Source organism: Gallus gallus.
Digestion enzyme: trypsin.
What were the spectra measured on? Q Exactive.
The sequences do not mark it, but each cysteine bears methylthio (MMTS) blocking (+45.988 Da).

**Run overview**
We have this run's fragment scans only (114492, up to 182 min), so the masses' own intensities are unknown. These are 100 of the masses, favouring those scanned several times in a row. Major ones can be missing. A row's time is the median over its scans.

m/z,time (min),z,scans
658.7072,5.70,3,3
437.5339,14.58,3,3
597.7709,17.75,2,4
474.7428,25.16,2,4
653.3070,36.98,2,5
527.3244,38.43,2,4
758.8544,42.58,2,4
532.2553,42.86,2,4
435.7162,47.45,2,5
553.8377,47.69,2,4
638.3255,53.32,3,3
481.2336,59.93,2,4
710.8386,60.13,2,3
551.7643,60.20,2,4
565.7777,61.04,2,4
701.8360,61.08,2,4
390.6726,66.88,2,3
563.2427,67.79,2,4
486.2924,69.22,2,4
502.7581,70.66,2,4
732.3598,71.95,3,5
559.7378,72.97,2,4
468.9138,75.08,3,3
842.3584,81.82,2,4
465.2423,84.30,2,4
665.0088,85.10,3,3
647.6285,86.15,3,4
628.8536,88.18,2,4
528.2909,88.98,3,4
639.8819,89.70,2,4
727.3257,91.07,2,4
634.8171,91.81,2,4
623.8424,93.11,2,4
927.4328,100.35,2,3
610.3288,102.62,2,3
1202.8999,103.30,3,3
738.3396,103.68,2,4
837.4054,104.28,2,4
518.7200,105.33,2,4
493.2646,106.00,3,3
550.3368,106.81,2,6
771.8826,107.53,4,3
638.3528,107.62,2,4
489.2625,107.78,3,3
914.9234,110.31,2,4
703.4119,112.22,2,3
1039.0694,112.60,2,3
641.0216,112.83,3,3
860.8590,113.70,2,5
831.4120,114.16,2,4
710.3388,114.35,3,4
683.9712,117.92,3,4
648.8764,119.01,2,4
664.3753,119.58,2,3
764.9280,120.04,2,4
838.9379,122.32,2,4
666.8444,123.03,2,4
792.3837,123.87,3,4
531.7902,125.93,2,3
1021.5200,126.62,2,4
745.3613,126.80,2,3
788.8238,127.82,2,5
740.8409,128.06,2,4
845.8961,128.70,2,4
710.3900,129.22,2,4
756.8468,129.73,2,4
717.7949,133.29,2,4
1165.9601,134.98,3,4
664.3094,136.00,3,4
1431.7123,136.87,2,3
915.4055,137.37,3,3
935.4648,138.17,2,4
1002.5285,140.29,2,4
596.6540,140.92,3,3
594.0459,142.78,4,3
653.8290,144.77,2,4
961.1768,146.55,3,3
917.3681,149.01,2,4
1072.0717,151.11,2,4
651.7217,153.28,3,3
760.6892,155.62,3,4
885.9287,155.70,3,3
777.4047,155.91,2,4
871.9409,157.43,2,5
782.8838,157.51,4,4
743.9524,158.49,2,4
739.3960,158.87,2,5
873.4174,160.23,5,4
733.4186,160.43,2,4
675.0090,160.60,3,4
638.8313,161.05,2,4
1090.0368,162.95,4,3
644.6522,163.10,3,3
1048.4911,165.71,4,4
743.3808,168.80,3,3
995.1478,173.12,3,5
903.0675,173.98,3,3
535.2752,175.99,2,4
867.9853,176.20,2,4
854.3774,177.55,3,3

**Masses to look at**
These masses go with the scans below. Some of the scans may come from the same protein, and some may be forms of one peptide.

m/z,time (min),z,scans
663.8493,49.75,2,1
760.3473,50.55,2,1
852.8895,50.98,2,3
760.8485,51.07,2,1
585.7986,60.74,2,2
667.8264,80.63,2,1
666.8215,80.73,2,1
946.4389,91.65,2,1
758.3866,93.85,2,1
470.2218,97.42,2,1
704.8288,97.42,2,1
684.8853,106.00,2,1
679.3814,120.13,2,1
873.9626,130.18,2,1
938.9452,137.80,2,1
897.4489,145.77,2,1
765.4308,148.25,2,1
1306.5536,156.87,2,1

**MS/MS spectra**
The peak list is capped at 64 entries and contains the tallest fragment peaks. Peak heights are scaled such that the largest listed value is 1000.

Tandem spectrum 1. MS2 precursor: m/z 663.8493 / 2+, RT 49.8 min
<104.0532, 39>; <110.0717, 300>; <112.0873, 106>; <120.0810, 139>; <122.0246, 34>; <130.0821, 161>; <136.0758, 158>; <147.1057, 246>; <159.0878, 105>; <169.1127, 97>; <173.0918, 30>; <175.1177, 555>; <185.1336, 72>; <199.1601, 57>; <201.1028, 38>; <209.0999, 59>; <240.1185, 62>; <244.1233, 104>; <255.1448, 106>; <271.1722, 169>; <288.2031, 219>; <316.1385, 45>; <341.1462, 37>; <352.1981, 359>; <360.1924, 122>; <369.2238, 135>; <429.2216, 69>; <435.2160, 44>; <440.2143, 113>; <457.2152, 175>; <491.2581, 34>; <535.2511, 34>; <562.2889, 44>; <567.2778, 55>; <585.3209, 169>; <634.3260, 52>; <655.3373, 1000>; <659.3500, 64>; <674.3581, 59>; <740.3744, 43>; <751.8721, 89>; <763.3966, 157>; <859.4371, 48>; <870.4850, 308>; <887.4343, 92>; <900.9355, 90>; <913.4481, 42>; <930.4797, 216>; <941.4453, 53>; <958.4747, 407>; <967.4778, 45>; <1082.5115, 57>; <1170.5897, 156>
Peak identities:
ion	m/z
y1	175.1177
y3	369.2238
y6	674.3581
y8	870.4850
y11	1170.5897
b4	457.2152
b7	740.3744
b8	887.4343
b9	958.4747
y2-17	255.1448
y3-17	352.1981
y9-18(2+)	491.2581
b8-18(2+)	435.2160
b9-17	941.4453
a4	429.2216
a8	859.4371
a9	930.4797
precursor-17(2+)	655.3373
internal NEP	341.1462
internal NEPV	440.2143
imm(R-17)	112.0873
imm(F)	120.0810
Proposed peptide: RGNEPVSFAPPR
Confidence in the match: 99%
Other candidates: nothing close
Source protein: Myosin-11 (MYH11, P10587)

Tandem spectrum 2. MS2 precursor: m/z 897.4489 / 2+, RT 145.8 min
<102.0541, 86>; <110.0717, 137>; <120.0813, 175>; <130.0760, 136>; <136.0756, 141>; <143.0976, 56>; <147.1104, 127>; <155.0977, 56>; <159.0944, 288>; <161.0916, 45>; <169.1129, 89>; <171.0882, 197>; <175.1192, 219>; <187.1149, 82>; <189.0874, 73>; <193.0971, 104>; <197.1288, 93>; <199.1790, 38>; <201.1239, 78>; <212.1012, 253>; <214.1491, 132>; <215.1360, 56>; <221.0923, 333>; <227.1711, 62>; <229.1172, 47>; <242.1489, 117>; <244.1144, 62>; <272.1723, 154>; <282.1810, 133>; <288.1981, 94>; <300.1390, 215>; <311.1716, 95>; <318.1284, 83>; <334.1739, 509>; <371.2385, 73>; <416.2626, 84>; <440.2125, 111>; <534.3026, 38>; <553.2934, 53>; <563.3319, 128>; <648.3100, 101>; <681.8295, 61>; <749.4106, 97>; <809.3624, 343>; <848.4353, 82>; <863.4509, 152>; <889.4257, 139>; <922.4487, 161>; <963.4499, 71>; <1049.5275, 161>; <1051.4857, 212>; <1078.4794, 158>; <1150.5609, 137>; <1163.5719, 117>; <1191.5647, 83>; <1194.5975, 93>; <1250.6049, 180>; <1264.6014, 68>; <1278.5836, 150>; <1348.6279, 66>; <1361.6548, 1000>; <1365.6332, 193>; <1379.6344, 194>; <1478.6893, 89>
Peak identities:
ion	m/z
y1	175.1192
y7	809.3624
y8	922.4487
y9	1051.4857
y10	1150.5609
y11	1264.6014
y12	1361.6548
b2	221.0923
b3	334.1739
a2	193.0971
internal VPN	311.1716
internal PNVE	440.2125
imm(E)	102.0541
imm(Y)	136.0756
Proposed peptide: GYIVPNVELPSLCSTR
Confidence in the match: 99%
Other candidates: nothing close
Source protein: Exosome complex component RRP43 (EXOSC8, A0A8V0XKS2)

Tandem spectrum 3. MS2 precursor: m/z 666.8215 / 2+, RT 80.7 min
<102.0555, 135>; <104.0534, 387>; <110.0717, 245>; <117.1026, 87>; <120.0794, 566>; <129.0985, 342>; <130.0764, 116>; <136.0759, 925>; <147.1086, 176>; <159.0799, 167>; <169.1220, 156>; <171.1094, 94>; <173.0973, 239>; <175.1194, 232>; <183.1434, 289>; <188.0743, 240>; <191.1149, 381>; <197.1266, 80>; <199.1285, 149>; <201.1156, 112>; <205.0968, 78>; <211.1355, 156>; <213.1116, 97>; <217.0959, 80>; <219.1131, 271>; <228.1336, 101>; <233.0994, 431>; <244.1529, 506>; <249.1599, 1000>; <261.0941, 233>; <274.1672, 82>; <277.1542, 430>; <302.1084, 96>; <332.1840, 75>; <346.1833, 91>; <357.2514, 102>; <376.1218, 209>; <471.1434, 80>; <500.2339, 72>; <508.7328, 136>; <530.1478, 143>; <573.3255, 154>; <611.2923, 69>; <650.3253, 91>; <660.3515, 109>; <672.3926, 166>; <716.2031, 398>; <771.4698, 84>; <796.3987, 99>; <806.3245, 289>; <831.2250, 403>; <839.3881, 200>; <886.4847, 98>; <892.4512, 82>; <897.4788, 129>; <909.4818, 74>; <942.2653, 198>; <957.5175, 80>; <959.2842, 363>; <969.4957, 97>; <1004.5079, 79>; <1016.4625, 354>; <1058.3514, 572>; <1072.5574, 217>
Peak identities:
ion	m/z
y3	357.2514
y5	573.3255
y6	672.3926
y7	771.4698
y8	886.4847
y9	957.5175
y10	1072.5574
b2	261.0941
b3	376.1218
a2	233.0994
imm(E)	102.0555
imm(M)	104.0534
Proposed peptide: MEDADVVSELPK
Confidence in the match: 99%
Other candidates: nothing close
Source protein: SR-related CTD associated factor 4 (SCAF4, A0A8V0YB20)

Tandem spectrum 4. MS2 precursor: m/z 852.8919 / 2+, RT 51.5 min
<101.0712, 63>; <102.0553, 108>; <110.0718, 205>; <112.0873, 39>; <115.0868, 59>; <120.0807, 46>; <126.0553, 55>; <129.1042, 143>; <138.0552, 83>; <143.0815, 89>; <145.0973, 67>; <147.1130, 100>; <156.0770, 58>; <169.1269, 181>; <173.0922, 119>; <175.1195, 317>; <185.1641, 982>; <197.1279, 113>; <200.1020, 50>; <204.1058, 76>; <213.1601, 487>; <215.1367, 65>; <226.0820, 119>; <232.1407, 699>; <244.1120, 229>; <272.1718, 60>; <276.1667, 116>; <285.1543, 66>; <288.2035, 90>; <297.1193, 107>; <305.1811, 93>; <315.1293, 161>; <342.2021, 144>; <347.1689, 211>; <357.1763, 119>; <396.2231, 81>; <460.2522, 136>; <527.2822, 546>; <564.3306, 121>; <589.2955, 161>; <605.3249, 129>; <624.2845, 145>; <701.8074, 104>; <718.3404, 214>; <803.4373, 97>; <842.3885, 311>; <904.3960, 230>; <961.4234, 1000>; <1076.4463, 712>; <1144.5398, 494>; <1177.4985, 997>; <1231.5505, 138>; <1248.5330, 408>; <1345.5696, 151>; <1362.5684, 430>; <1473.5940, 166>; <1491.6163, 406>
Peak identities:
ion	m/z
y1	175.1195
y2	232.1407
y3	347.1689
y4	460.2522
y5	589.2955
y6	718.3404
y8	904.3960
y9	961.4234
y10	1076.4463
y11	1177.4985
y12	1248.5330
y13	1362.5684
y14	1491.6163
b2	213.1601
b3	342.2021
b5	527.2822
y14-18	1473.5940
a2	185.1641
internal AT-28	145.0973
internal AT	173.0922
internal ENA-18	297.1193
internal ENA	315.1293
internal IEN	357.1763
imm(E)	102.0553
imm(R-17)	112.0873
Proposed peptide: VIENATDGGEEEIDGR via the M+1 peak
Confidence in the match: 99%
Other candidates: nothing close
Source protein: Myosin-11 (MYH11, P10587)

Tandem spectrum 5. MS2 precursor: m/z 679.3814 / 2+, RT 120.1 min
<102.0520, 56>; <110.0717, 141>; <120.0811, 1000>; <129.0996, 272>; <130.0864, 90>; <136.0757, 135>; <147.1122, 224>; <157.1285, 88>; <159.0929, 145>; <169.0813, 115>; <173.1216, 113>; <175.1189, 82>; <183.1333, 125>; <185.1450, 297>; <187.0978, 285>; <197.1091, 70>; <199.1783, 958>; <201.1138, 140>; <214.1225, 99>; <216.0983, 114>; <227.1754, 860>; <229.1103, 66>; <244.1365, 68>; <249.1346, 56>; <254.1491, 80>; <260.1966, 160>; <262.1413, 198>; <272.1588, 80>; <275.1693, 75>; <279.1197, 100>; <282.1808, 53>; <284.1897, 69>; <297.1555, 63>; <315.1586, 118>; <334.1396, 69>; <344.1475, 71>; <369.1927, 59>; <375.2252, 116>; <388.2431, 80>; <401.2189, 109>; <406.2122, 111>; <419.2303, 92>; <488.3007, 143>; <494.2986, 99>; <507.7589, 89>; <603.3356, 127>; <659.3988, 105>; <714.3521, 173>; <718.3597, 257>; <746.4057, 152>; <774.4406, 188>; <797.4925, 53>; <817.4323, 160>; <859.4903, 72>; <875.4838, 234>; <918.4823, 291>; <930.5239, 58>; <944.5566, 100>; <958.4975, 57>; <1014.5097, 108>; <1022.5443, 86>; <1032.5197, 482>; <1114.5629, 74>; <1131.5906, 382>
Peak identities:
ion	m/z
y1	147.1122
y2	262.1413
y3	375.2252
y4	488.3007
y5	603.3356
y6	718.3597
y7	817.4323
y8	918.4823
y9	1032.5197
y10	1131.5906
b2	227.1754
y1-17	130.0864
y9-18	1014.5097
y9-18(2+)	507.7589
y10-17	1114.5629
a2	199.1783
internal NT	216.0983
internal DDL	344.1475
Proposed peptide: LLVNTVDDLIDK
Confidence in the match: 99%
Other candidates: nothing close
Source protein: Palmitoyl-protein thioesterase ABHD10, mitochondrial (ABHD10, F1NKJ7)

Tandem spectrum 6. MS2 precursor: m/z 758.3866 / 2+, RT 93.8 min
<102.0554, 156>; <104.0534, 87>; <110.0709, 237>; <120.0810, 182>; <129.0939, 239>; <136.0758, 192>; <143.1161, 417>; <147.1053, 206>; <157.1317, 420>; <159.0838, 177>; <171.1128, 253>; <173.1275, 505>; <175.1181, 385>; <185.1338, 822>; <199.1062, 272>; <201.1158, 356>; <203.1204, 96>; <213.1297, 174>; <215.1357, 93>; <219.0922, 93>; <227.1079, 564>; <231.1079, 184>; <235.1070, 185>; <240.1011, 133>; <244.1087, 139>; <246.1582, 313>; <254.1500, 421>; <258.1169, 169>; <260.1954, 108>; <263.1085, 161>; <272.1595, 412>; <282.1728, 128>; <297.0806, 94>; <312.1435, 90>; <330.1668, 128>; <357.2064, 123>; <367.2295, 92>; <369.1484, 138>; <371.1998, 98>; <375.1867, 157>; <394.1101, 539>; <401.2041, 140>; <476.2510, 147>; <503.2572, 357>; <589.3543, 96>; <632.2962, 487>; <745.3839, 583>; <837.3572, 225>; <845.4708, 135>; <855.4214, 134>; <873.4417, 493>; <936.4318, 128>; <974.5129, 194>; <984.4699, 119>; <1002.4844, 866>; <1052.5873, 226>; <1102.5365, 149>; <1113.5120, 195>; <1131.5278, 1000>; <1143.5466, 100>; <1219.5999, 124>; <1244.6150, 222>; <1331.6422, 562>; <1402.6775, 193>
Peak identities:
ion	m/z
y1	175.1181
y2	246.1582
y4	503.2572
y5	632.2962
y6	745.3839
y7	873.4417
y8	1002.4844
y9	1131.5278
y10	1244.6150
y11	1331.6422
y12	1402.6775
b3	272.1595
y8-18	984.4699
y9-18	1113.5120
b3-18	254.1500
b4-18	367.2295
a2	157.1317
internal SLE	330.1668
internal ASLE	401.2041
imm(E)	102.0554
Proposed peptide: IASLEEQLEQEAR
Confidence in the match: 99%
Other candidates: nothing close
Source protein: Myosin-11 (MYH11, P10587)

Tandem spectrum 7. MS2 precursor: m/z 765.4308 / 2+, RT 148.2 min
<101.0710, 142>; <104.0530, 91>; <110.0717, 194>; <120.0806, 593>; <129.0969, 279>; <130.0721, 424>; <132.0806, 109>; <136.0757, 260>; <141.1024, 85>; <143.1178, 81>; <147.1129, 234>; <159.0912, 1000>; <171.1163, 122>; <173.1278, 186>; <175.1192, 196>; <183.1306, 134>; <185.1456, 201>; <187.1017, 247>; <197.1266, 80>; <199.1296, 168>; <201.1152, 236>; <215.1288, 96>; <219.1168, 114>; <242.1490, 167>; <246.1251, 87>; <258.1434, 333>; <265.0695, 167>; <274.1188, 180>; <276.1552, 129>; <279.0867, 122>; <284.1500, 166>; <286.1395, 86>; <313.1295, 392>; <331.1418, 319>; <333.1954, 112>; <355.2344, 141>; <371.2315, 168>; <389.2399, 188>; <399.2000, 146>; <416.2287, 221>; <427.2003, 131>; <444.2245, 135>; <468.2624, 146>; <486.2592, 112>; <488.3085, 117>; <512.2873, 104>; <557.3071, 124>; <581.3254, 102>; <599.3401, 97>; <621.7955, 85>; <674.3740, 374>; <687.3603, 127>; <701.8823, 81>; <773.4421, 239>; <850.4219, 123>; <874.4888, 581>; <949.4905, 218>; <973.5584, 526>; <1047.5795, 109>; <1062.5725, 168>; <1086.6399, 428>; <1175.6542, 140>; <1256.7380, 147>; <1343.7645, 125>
Peak identities:
ion	m/z
y1	147.1129
y2	276.1552
y3	389.2399
y4	488.3085
y6	674.3740
y7	773.4421
y8	874.4888
y9	973.5584
y10	1086.6399
y12	1256.7380
b2	274.1188
b3	331.1418
b4	444.2245
b5	557.3071
y2-18	258.1434
y3-18	371.2315
y5-18	599.3401
b3-18	313.1295
a2	246.1251
a4	416.2287
internal VGE	286.1395
imm(W)	159.0912
Proposed peptide: WSGLLVTVGEVIEK
Confidence in the match: 99%
Other candidates: nothing close
Source protein: Protein PRRC1 (PRRC1, Q5F3I0)

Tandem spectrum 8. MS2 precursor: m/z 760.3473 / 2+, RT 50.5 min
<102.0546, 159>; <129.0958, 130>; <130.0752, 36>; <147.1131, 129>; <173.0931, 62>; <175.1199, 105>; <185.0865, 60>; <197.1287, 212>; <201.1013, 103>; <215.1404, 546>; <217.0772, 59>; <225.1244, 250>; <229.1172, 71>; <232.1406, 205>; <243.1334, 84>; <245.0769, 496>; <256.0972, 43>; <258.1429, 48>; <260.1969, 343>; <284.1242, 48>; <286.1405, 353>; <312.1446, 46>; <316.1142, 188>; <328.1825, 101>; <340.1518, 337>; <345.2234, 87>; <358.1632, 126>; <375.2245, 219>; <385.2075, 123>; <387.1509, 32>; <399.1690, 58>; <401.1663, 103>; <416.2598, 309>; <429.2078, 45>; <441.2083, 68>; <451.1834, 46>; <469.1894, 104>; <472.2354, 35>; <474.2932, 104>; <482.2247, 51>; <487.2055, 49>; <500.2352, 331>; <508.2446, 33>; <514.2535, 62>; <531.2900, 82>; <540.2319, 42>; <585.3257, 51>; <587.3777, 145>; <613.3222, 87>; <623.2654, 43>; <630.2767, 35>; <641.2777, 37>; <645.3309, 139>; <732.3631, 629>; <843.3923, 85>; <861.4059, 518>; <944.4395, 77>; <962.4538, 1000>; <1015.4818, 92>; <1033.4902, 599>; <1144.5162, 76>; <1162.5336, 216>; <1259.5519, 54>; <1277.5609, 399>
Peak identities:
ion	m/z
y1	175.1199
y2	232.1406
y3	345.2234
y4	416.2598
y5	531.2900
y6	645.3309
y7	732.3631
y8	861.4059
y9	962.4538
y10	1033.4902
y11	1162.5336
y12	1277.5609
b2	243.1334
b3	358.1632
b4	487.2055
y8-18	843.3923
y9-18	944.4395
y10-18	1015.4818
y10-18(2+)	508.2446
y11-18	1144.5162
y12-18	1259.5519
y12-18(2+)	630.2767
b2-18	225.1244
b3-18	340.1518
b4-18	469.1894
b5-18	540.2319
b6-18	641.2777
a1	102.0546
a2	215.1404
internal AT	173.0931
internal LD	229.1172
internal DE	245.0769
internal DEA	316.1142
Proposed peptide: ELDEATESNDALGR
Confidence in the match: 99%
Other candidates: nothing close
Source protein: Myosin-11 (MYH11, P10587)

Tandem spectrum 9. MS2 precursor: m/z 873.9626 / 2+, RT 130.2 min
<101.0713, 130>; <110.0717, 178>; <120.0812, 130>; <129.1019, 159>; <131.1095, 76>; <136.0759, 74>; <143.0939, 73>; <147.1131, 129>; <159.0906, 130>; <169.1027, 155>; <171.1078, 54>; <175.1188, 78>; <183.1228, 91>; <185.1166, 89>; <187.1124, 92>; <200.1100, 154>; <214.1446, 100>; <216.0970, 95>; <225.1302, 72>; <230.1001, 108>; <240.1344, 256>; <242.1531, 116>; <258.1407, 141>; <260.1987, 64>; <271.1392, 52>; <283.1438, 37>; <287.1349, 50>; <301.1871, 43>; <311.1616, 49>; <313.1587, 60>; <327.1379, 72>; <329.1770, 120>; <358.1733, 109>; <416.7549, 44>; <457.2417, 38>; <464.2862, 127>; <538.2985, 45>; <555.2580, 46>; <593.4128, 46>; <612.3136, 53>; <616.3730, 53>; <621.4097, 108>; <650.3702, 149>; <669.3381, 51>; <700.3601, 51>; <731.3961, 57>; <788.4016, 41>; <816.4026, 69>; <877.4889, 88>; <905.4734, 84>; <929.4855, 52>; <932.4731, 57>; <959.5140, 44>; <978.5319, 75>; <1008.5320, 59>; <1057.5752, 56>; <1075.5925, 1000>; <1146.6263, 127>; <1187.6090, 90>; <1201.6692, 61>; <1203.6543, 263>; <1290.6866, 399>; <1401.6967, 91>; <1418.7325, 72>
Peak identities:
ion	m/z
y1	147.1131
y2	260.1987
y4	464.2862
y5	650.3702
y8	877.4889
y9	978.5319
y10	1075.5925
y10(2+)	538.2985
y11	1146.6263
y12	1203.6543
y13	1290.6866
y14	1418.7325
b3	258.1407
b4	329.1770
b5	457.2417
y1-18	129.1019
y10-18	1057.5752
y14-17	1401.6967
b3-18	240.1344
a4	301.1871
internal QS	216.0970
internal AAQ	271.1392
internal AQS	287.1349
internal SAAQ	358.1733
internal PTGGLW	612.3136
imm(Q)	101.0713
imm(F)	120.0812
imm(W)	159.0906
Proposed peptide: VSAAQSGAPTGGLWGFIK
Confidence in the match: 99%
Other candidates: nothing close
Source protein: Protein PRRC1 (PRRC1, Q5F3I0)

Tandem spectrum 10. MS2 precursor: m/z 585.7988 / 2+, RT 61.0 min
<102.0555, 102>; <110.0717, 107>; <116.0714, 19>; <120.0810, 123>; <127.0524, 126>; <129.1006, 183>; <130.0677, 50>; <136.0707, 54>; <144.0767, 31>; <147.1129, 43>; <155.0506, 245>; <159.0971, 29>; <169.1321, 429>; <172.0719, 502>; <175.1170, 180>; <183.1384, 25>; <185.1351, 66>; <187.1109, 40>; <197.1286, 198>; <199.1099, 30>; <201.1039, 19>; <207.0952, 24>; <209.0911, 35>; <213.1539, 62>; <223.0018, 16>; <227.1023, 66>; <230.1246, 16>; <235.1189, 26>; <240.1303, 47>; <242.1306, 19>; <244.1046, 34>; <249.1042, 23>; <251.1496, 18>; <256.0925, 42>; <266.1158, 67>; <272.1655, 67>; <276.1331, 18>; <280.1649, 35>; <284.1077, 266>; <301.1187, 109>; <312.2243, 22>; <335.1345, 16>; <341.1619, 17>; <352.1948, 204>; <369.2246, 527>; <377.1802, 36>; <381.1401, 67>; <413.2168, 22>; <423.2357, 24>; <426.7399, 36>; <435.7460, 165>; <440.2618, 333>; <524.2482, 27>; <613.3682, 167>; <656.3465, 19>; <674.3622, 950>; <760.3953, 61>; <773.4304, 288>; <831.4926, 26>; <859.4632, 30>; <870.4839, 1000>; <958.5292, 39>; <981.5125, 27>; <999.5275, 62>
Against scan 1, this peptide measures about 156.10 Da lighter. Recurring here: scan 1's y1, y3, y6 and y8.
Peak identities:
ion	m/z
y1	175.1170
y3	369.2246
y4	440.2618
y6	674.3622
y7	773.4304
y8	870.4839
y8(2+)	435.7460
y9	999.5275
b2	172.0719
y3-17	352.1948
y4-17	423.2357
y6-18	656.3465
y8-18(2+)	426.7399
y9-18	981.5125
b4-17	381.1401
a2	144.0767
internal PV-28	169.1321
internal PV	197.1286
internal EP-28	199.1099
internal EP-18	209.0911
internal EP	227.1023
internal FAPP	413.2168
imm(E)	102.0555
imm(F)	120.0810
Proposed peptide: GNEPVSFAPPR
Confidence in the match: 99%
Other candidates: nothing close
Source protein: Myosin-11 (MYH11, P10587)

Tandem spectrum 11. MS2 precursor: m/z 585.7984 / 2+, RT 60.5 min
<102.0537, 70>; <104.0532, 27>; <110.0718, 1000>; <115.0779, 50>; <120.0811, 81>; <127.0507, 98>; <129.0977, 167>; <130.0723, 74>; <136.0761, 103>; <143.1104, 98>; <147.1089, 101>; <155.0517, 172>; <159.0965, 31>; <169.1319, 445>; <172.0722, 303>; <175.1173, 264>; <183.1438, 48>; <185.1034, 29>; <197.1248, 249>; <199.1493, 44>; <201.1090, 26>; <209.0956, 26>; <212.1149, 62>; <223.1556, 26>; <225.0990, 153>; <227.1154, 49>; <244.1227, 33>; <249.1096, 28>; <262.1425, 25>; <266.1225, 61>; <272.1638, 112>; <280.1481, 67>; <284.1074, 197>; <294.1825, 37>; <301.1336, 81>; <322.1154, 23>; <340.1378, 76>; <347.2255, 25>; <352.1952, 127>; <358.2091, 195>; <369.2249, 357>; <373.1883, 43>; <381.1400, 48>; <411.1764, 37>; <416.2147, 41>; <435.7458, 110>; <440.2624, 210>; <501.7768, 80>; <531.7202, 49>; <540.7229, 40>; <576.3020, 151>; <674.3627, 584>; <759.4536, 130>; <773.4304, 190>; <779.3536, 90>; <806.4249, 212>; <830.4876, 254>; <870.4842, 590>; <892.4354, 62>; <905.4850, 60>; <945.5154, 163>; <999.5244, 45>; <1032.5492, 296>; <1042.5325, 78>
The same precursor as scan 10. Shared peaks include that scan's y1, y3, y4, y6, y7, y8, y8(2+) and y9.
Peak identities:
ion	m/z
y1	175.1173
y3	369.2249
y4	440.2624
y6	674.3627
y7	773.4304
y8	870.4842
y8(2+)	435.7458
y9	999.5244
b2	172.0722
y3-17	352.1952
b4-17	381.1400
imm(E)	102.0537
imm(F)	120.0811
Proposed peptide: GNEPVSFAPPR
Confidence in the match: 99%
Other candidates: nothing close
Source protein: Myosin-11 (MYH11, P10587)

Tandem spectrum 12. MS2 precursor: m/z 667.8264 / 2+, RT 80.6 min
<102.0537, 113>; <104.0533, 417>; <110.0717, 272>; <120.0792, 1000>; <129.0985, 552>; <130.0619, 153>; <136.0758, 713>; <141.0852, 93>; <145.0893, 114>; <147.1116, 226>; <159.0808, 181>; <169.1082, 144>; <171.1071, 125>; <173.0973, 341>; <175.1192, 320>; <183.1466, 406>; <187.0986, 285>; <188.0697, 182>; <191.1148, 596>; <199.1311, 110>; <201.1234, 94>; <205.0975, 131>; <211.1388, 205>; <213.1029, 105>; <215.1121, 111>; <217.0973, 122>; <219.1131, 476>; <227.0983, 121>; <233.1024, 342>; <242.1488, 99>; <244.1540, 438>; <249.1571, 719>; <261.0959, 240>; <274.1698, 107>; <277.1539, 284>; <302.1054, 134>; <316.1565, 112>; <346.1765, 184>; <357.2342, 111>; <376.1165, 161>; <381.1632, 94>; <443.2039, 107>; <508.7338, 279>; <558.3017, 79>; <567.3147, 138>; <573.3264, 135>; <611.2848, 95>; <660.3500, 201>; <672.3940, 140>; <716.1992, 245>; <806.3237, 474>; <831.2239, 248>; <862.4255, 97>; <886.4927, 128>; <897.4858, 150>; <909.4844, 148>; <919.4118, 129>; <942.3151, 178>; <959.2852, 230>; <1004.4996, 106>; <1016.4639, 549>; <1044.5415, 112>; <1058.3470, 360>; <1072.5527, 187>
Peak identities:
ion	m/z
y1	147.1116
y5	573.3264
y6	672.3940
y8	886.4927
y10	1072.5527
b3	376.1165
imm(E)	102.0537
imm(M)	104.0533
Proposed peptide: MEDADVVSELPK via the M+2 peak
Confidence in the match: 85%
Other candidates: nothing close
Source protein: SR-related CTD associated factor 4 (SCAF4, A0A8V0YB20)

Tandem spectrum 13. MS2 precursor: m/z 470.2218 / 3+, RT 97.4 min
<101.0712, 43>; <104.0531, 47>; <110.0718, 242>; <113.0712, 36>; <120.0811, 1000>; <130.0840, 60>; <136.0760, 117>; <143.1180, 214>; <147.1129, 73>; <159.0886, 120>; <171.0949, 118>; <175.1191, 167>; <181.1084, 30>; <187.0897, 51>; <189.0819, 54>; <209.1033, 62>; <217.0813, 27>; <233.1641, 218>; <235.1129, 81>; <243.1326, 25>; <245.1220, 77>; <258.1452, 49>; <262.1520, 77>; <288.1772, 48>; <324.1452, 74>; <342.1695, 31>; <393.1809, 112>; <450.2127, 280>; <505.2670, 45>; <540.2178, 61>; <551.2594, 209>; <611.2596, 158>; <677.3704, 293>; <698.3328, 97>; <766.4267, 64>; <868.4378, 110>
Peak identities:
ion	m/z
y1	175.1191
y2	262.1520
y4	450.2127
y5	551.2594
y6	698.3328
y8	868.4378
b2	217.0813
b4	540.2178
b5	611.2596
y2-17	245.1220
internal HA-28	181.1084
internal HA	209.1033
internal WH	324.1452
imm(M)	104.0531
imm(H)	110.0718
imm(F)	120.0811
Proposed peptide: TDWHAVFTGMSR via the M+1 peak
Confidence in the match: 99%
Other candidates: nothing close
Source protein: Protein PRRC1 (PRRC1, Q5F3I0)

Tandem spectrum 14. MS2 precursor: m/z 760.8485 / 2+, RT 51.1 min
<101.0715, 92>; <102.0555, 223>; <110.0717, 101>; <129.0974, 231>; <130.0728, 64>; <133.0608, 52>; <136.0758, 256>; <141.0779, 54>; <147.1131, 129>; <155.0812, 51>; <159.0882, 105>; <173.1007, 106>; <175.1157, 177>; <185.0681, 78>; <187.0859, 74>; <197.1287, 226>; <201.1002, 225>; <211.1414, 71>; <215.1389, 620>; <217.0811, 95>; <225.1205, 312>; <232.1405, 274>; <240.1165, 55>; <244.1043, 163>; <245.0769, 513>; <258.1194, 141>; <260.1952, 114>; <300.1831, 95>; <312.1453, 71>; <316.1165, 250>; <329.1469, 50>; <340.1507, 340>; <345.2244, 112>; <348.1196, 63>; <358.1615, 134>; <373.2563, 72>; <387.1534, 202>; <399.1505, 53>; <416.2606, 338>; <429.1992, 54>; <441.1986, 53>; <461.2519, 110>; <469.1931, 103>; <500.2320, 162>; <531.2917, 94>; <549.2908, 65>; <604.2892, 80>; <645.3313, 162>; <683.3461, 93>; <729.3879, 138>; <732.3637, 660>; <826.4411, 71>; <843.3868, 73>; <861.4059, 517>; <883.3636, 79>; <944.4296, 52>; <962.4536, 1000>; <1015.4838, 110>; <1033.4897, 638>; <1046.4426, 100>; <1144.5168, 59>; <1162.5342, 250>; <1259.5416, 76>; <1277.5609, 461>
Peak identities:
ion	m/z
y2	232.1405
y3	345.2244
y4	416.2606
y5	531.2917
y6	645.3313
y7	732.3637
y8	861.4059
y9	962.4536
y10	1033.4897
y11	1162.5342
y12	1277.5609
b3	358.1615
y10-18	1015.4838
y11-18	1144.5168
y12-18	1259.5416
b2-18	225.1205
b3-18	340.1507
b4-18	469.1931
a1	102.0555
a2	215.1389
internal ES	217.0811
internal DE	245.0769
internal DEA	316.1165
internal LDEA	429.1992
Proposed peptide: ELDEATESNDALGR via the M+1 peak
Confidence in the match: 99%
Other candidates: nothing close
Source protein: Myosin-11 (MYH11, P10587)

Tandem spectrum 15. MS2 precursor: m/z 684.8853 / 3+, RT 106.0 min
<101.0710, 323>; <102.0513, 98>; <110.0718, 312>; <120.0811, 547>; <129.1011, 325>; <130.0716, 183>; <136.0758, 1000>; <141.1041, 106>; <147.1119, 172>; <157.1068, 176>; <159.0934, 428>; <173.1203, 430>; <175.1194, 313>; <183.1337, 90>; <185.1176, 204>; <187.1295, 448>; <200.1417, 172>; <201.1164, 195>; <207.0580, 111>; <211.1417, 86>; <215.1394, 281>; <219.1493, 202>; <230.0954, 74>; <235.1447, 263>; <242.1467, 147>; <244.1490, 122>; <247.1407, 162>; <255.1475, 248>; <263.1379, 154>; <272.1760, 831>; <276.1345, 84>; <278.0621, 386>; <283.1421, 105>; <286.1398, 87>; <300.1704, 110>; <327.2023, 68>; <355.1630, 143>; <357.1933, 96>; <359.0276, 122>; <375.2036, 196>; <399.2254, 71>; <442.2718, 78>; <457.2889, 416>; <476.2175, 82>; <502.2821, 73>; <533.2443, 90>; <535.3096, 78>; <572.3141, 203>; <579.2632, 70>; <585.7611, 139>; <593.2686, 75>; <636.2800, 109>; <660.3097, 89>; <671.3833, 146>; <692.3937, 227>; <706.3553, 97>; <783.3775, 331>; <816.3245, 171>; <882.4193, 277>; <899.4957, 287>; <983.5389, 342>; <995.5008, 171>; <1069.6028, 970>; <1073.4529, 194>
Peak identities: no assignments
Proposed peptide: not identified
Part of the spectrum fits: VFQIVFGDESTK (2+), giving y1 147.1119, b3 375.2036, y5 579.2632, y6 636.2800, y8 882.4193, y9 995.5008

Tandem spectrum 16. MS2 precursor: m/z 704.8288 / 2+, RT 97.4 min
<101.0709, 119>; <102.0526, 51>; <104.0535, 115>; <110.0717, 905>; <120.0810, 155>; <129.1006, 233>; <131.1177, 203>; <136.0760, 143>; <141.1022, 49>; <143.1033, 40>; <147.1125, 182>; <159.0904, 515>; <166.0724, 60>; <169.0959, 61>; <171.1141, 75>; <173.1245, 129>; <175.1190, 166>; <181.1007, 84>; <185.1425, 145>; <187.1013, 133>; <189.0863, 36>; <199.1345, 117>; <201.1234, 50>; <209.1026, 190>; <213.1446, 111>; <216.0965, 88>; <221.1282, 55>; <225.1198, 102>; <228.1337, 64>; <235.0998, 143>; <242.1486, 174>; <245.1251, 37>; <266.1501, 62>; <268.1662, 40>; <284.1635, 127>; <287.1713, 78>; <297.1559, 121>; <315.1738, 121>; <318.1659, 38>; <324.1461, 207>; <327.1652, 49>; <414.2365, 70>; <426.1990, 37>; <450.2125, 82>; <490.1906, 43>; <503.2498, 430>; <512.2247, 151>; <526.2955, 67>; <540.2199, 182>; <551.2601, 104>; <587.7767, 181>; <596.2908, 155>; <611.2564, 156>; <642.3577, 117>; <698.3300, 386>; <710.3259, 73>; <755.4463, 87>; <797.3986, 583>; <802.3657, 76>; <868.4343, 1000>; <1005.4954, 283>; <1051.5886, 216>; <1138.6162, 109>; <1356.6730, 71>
Peak identities:
ion	m/z
y1	175.1190
y4	450.2125
y5	551.2601
y6	698.3300
y7	797.3986
y8	868.4343
y9	1005.4954
y9(2+)	503.2498
y10(2+)	596.2908
b4	540.2199
b5	611.2564
b6	710.3259
y2-17	245.1251
y10-17(2+)	587.7767
a2	189.0863
a4	512.2247
internal AV	171.1141
internal HA	209.1026
internal WH	324.1461
imm(M)	104.0535
imm(H)	110.0717
imm(F)	120.0810
imm(W)	159.0904
Proposed peptide: TDWHAVFTGMSR via the M+1 peak
Confidence in the match: 99%
Other candidates: nothing close
Source protein: Protein PRRC1 (PRRC1, Q5F3I0)

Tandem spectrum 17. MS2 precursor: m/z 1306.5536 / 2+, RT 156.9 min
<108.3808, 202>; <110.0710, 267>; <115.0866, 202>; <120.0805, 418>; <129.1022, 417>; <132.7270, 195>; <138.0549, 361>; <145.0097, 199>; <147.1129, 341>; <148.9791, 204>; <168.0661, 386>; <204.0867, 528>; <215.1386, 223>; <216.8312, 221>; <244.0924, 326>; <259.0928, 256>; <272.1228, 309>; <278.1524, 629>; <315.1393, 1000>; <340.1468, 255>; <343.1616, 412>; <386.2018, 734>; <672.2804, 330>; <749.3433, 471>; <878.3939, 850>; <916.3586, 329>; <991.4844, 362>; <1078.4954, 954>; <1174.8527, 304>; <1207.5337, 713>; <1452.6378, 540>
Peak identities: no assignments
Proposed peptide: unknown

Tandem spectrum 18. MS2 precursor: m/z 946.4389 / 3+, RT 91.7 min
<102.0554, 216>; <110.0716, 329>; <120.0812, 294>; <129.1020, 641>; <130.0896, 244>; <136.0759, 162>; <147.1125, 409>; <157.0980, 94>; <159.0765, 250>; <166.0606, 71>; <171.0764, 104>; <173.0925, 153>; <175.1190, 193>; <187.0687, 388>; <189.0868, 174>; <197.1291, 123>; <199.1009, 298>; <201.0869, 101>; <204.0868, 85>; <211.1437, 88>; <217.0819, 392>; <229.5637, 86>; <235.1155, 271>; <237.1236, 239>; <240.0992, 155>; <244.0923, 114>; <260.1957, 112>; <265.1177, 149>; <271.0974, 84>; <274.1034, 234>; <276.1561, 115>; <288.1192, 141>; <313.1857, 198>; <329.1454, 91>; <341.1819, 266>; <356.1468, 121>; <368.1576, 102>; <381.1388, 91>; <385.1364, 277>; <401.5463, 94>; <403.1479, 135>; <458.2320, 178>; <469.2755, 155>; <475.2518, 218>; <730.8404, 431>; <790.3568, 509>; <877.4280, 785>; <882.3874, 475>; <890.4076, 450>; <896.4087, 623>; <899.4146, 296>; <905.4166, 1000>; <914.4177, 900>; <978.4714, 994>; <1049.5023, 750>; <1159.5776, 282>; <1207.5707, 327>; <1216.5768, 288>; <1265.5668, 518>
Peak identities:
ion	m/z
y1	147.1125
y2	276.1561
y4	475.2518
y8	877.4280
y9	978.4714
y10	1049.5023
y12	1265.5668
y23(2+)	1216.5768
b2	187.0687
b3	274.1034
b4	403.1479
y1-18	129.1020
y4-17	458.2320
y23-18(2+)	1207.5707
b4-18	385.1364
a2	159.0765
internal SEA	288.1192
internal EQA	329.1454
internal PSGV	341.1819
internal PEE	356.1468
internal PSGVK	469.2755
imm(E)	102.0554
Proposed peptide: GESEPSGVKPEEELTSEATSSVEQAEK via the M+3 peak
Confidence in the match: 90%
Other candidates: nothing close
Source protein: SR-related CTD associated factor 4 (SCAF4, A0A8V0YB20)

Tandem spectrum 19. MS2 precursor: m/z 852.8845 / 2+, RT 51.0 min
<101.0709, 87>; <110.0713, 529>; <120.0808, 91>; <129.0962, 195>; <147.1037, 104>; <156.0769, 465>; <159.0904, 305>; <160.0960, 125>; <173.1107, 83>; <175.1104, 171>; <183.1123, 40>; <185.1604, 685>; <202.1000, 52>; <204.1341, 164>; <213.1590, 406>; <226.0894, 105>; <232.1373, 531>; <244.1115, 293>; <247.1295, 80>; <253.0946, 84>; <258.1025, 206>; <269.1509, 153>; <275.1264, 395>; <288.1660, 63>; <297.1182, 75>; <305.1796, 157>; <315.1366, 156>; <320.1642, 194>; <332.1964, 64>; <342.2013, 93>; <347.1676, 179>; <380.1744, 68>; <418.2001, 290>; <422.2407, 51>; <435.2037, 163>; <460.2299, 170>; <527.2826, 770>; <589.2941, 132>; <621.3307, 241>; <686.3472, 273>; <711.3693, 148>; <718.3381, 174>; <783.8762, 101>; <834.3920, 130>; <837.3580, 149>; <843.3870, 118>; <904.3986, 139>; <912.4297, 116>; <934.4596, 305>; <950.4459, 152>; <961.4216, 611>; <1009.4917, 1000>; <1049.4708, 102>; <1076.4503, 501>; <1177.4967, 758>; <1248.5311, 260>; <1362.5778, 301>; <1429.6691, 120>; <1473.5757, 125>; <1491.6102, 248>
Peak identities:
ion	m/z
y2	232.1373
y3	347.1676
y5	589.2941
y6	718.3381
y8	904.3986
y9	961.4216
y10	1076.4503
y11	1177.4967
y12	1248.5311
y13	1362.5778
y14	1491.6102
b2	213.1590
b3	342.2013
b5	527.2826
precursor-18(2+)	843.3870
Proposed peptide: VIENATDGGEEEIDGR via the M+1 peak
Confidence in the match: 90%
Other candidates: nothing close
Source protein: Myosin-11 (MYH11, P10587)

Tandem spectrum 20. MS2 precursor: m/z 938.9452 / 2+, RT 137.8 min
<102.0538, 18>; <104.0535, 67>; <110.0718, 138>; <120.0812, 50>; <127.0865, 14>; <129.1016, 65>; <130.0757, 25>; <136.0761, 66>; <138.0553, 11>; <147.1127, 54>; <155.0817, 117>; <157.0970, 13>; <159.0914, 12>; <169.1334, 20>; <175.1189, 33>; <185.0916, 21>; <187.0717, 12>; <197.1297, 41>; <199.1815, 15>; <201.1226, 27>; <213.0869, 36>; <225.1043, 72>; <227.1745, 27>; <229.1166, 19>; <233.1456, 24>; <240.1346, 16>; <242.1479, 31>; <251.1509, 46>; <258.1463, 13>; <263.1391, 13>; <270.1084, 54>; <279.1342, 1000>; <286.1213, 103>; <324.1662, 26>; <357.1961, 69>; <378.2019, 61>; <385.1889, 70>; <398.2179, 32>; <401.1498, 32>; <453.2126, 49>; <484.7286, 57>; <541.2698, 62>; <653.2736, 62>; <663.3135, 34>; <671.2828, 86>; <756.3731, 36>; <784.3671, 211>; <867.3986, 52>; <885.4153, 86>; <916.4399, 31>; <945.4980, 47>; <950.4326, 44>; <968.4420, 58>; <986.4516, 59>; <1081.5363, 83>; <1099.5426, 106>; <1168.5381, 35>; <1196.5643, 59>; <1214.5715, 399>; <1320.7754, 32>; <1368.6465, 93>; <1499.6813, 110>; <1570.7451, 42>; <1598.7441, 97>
Peak identities:
ion	m/z
y2	279.1342
y3	378.2019
y6	663.3135
b3	324.1662
b4	453.2126
b6	671.2828
b7	784.3671
b8	885.4153
b9	986.4516
b10	1099.5426
b11	1214.5715
b13	1368.6465
b14	1499.6813
b15	1598.7441
b6-18	653.2736
b8-18	867.3986
b9-18	968.4420
b9-18(2+)	484.7286
b10-18	1081.5363
b10-18(2+)	541.2698
b11-18	1196.5643
a7	756.3731
internal PG-28	127.0865
internal PG	155.0817
internal VP-28	169.1334
internal DP-28	185.0916
internal VP	197.1297
internal VE-28	201.1226
internal DP	213.0869
internal VE	229.1166
internal DPG	270.1084
internal PGM	286.1213
internal PGMV	385.1889
internal DPGM	401.1498
imm(E)	102.0538
imm(M)	104.0535
imm(H)	110.0718
imm(Y)	136.0761
Proposed peptide: HSVESMITTLDPGMVPY
Confidence in the match: 99%
Other candidates: nothing close
Source protein: Protein PRRC1 (PRRC1, Q5F3I0)

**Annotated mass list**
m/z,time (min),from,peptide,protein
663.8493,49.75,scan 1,RGNEPVSFAPPR,MYH11
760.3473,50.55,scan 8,ELDEATESNDALGR,MYH11
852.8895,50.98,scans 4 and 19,VIENATDGGEEEIDGR via the M+1 peak,MYH11
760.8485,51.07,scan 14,ELDEATESNDALGR via the M+1 peak,MYH11
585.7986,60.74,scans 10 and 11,GNEPVSFAPPR,MYH11
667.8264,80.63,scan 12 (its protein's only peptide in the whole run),MEDADVVSELPK via the M+2 peak,SCAF4 (rests on one peptide)
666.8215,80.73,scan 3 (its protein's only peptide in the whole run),MEDADVVSELPK,SCAF4 (rests on one peptide)
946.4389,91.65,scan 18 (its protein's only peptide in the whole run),GESEPSGVKPEEELTSEATSSVEQAEK via the M+3 peak,SCAF4 (rests on one peptide)
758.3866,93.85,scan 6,IASLEEQLEQEAR,MYH11
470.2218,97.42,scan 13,TDWHAVFTGMSR via the M+1 peak,PRRC1
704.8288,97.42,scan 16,TDWHAVFTGMSR via the M+1 peak,PRRC1
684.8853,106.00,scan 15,unassigned,-
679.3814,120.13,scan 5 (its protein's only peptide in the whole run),LLVNTVDDLIDK,ABHD10 (rests on one peptide)
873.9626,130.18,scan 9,VSAAQSGAPTGGLWGFIK,PRRC1
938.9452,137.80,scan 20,HSVESMITTLDPGMVPY,PRRC1
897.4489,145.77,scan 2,GYIVPNVELPSLCSTR,EXOSC8
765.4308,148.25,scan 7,WSGLLVTVGEVIEK,PRRC1
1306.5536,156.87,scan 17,unassigned,-

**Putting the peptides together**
- Scans 1, 4, 6, 8, 10, 11, 14 and 19: 5 peptides of Myosin-11 (MYH11, P10587). These scans cover residues 1829-1841, 1912-1925, 1936-1947 and 1954-1969 of its 1979 residues.
- Scans 3, 12 and 18: 2 peptides of SR-related CTD associated factor 4 (SCAF4, A0A8V0YB20). These scans cover residues 1051-1089 of its 1099 residues.
- Scans 7, 9, 13, 16 and 20: 4 peptides of Protein PRRC1 (PRRC1, Q5F3I0). These scans cover residues 198-215, 232-248, 386-399 and 407-418 of its 442 residues.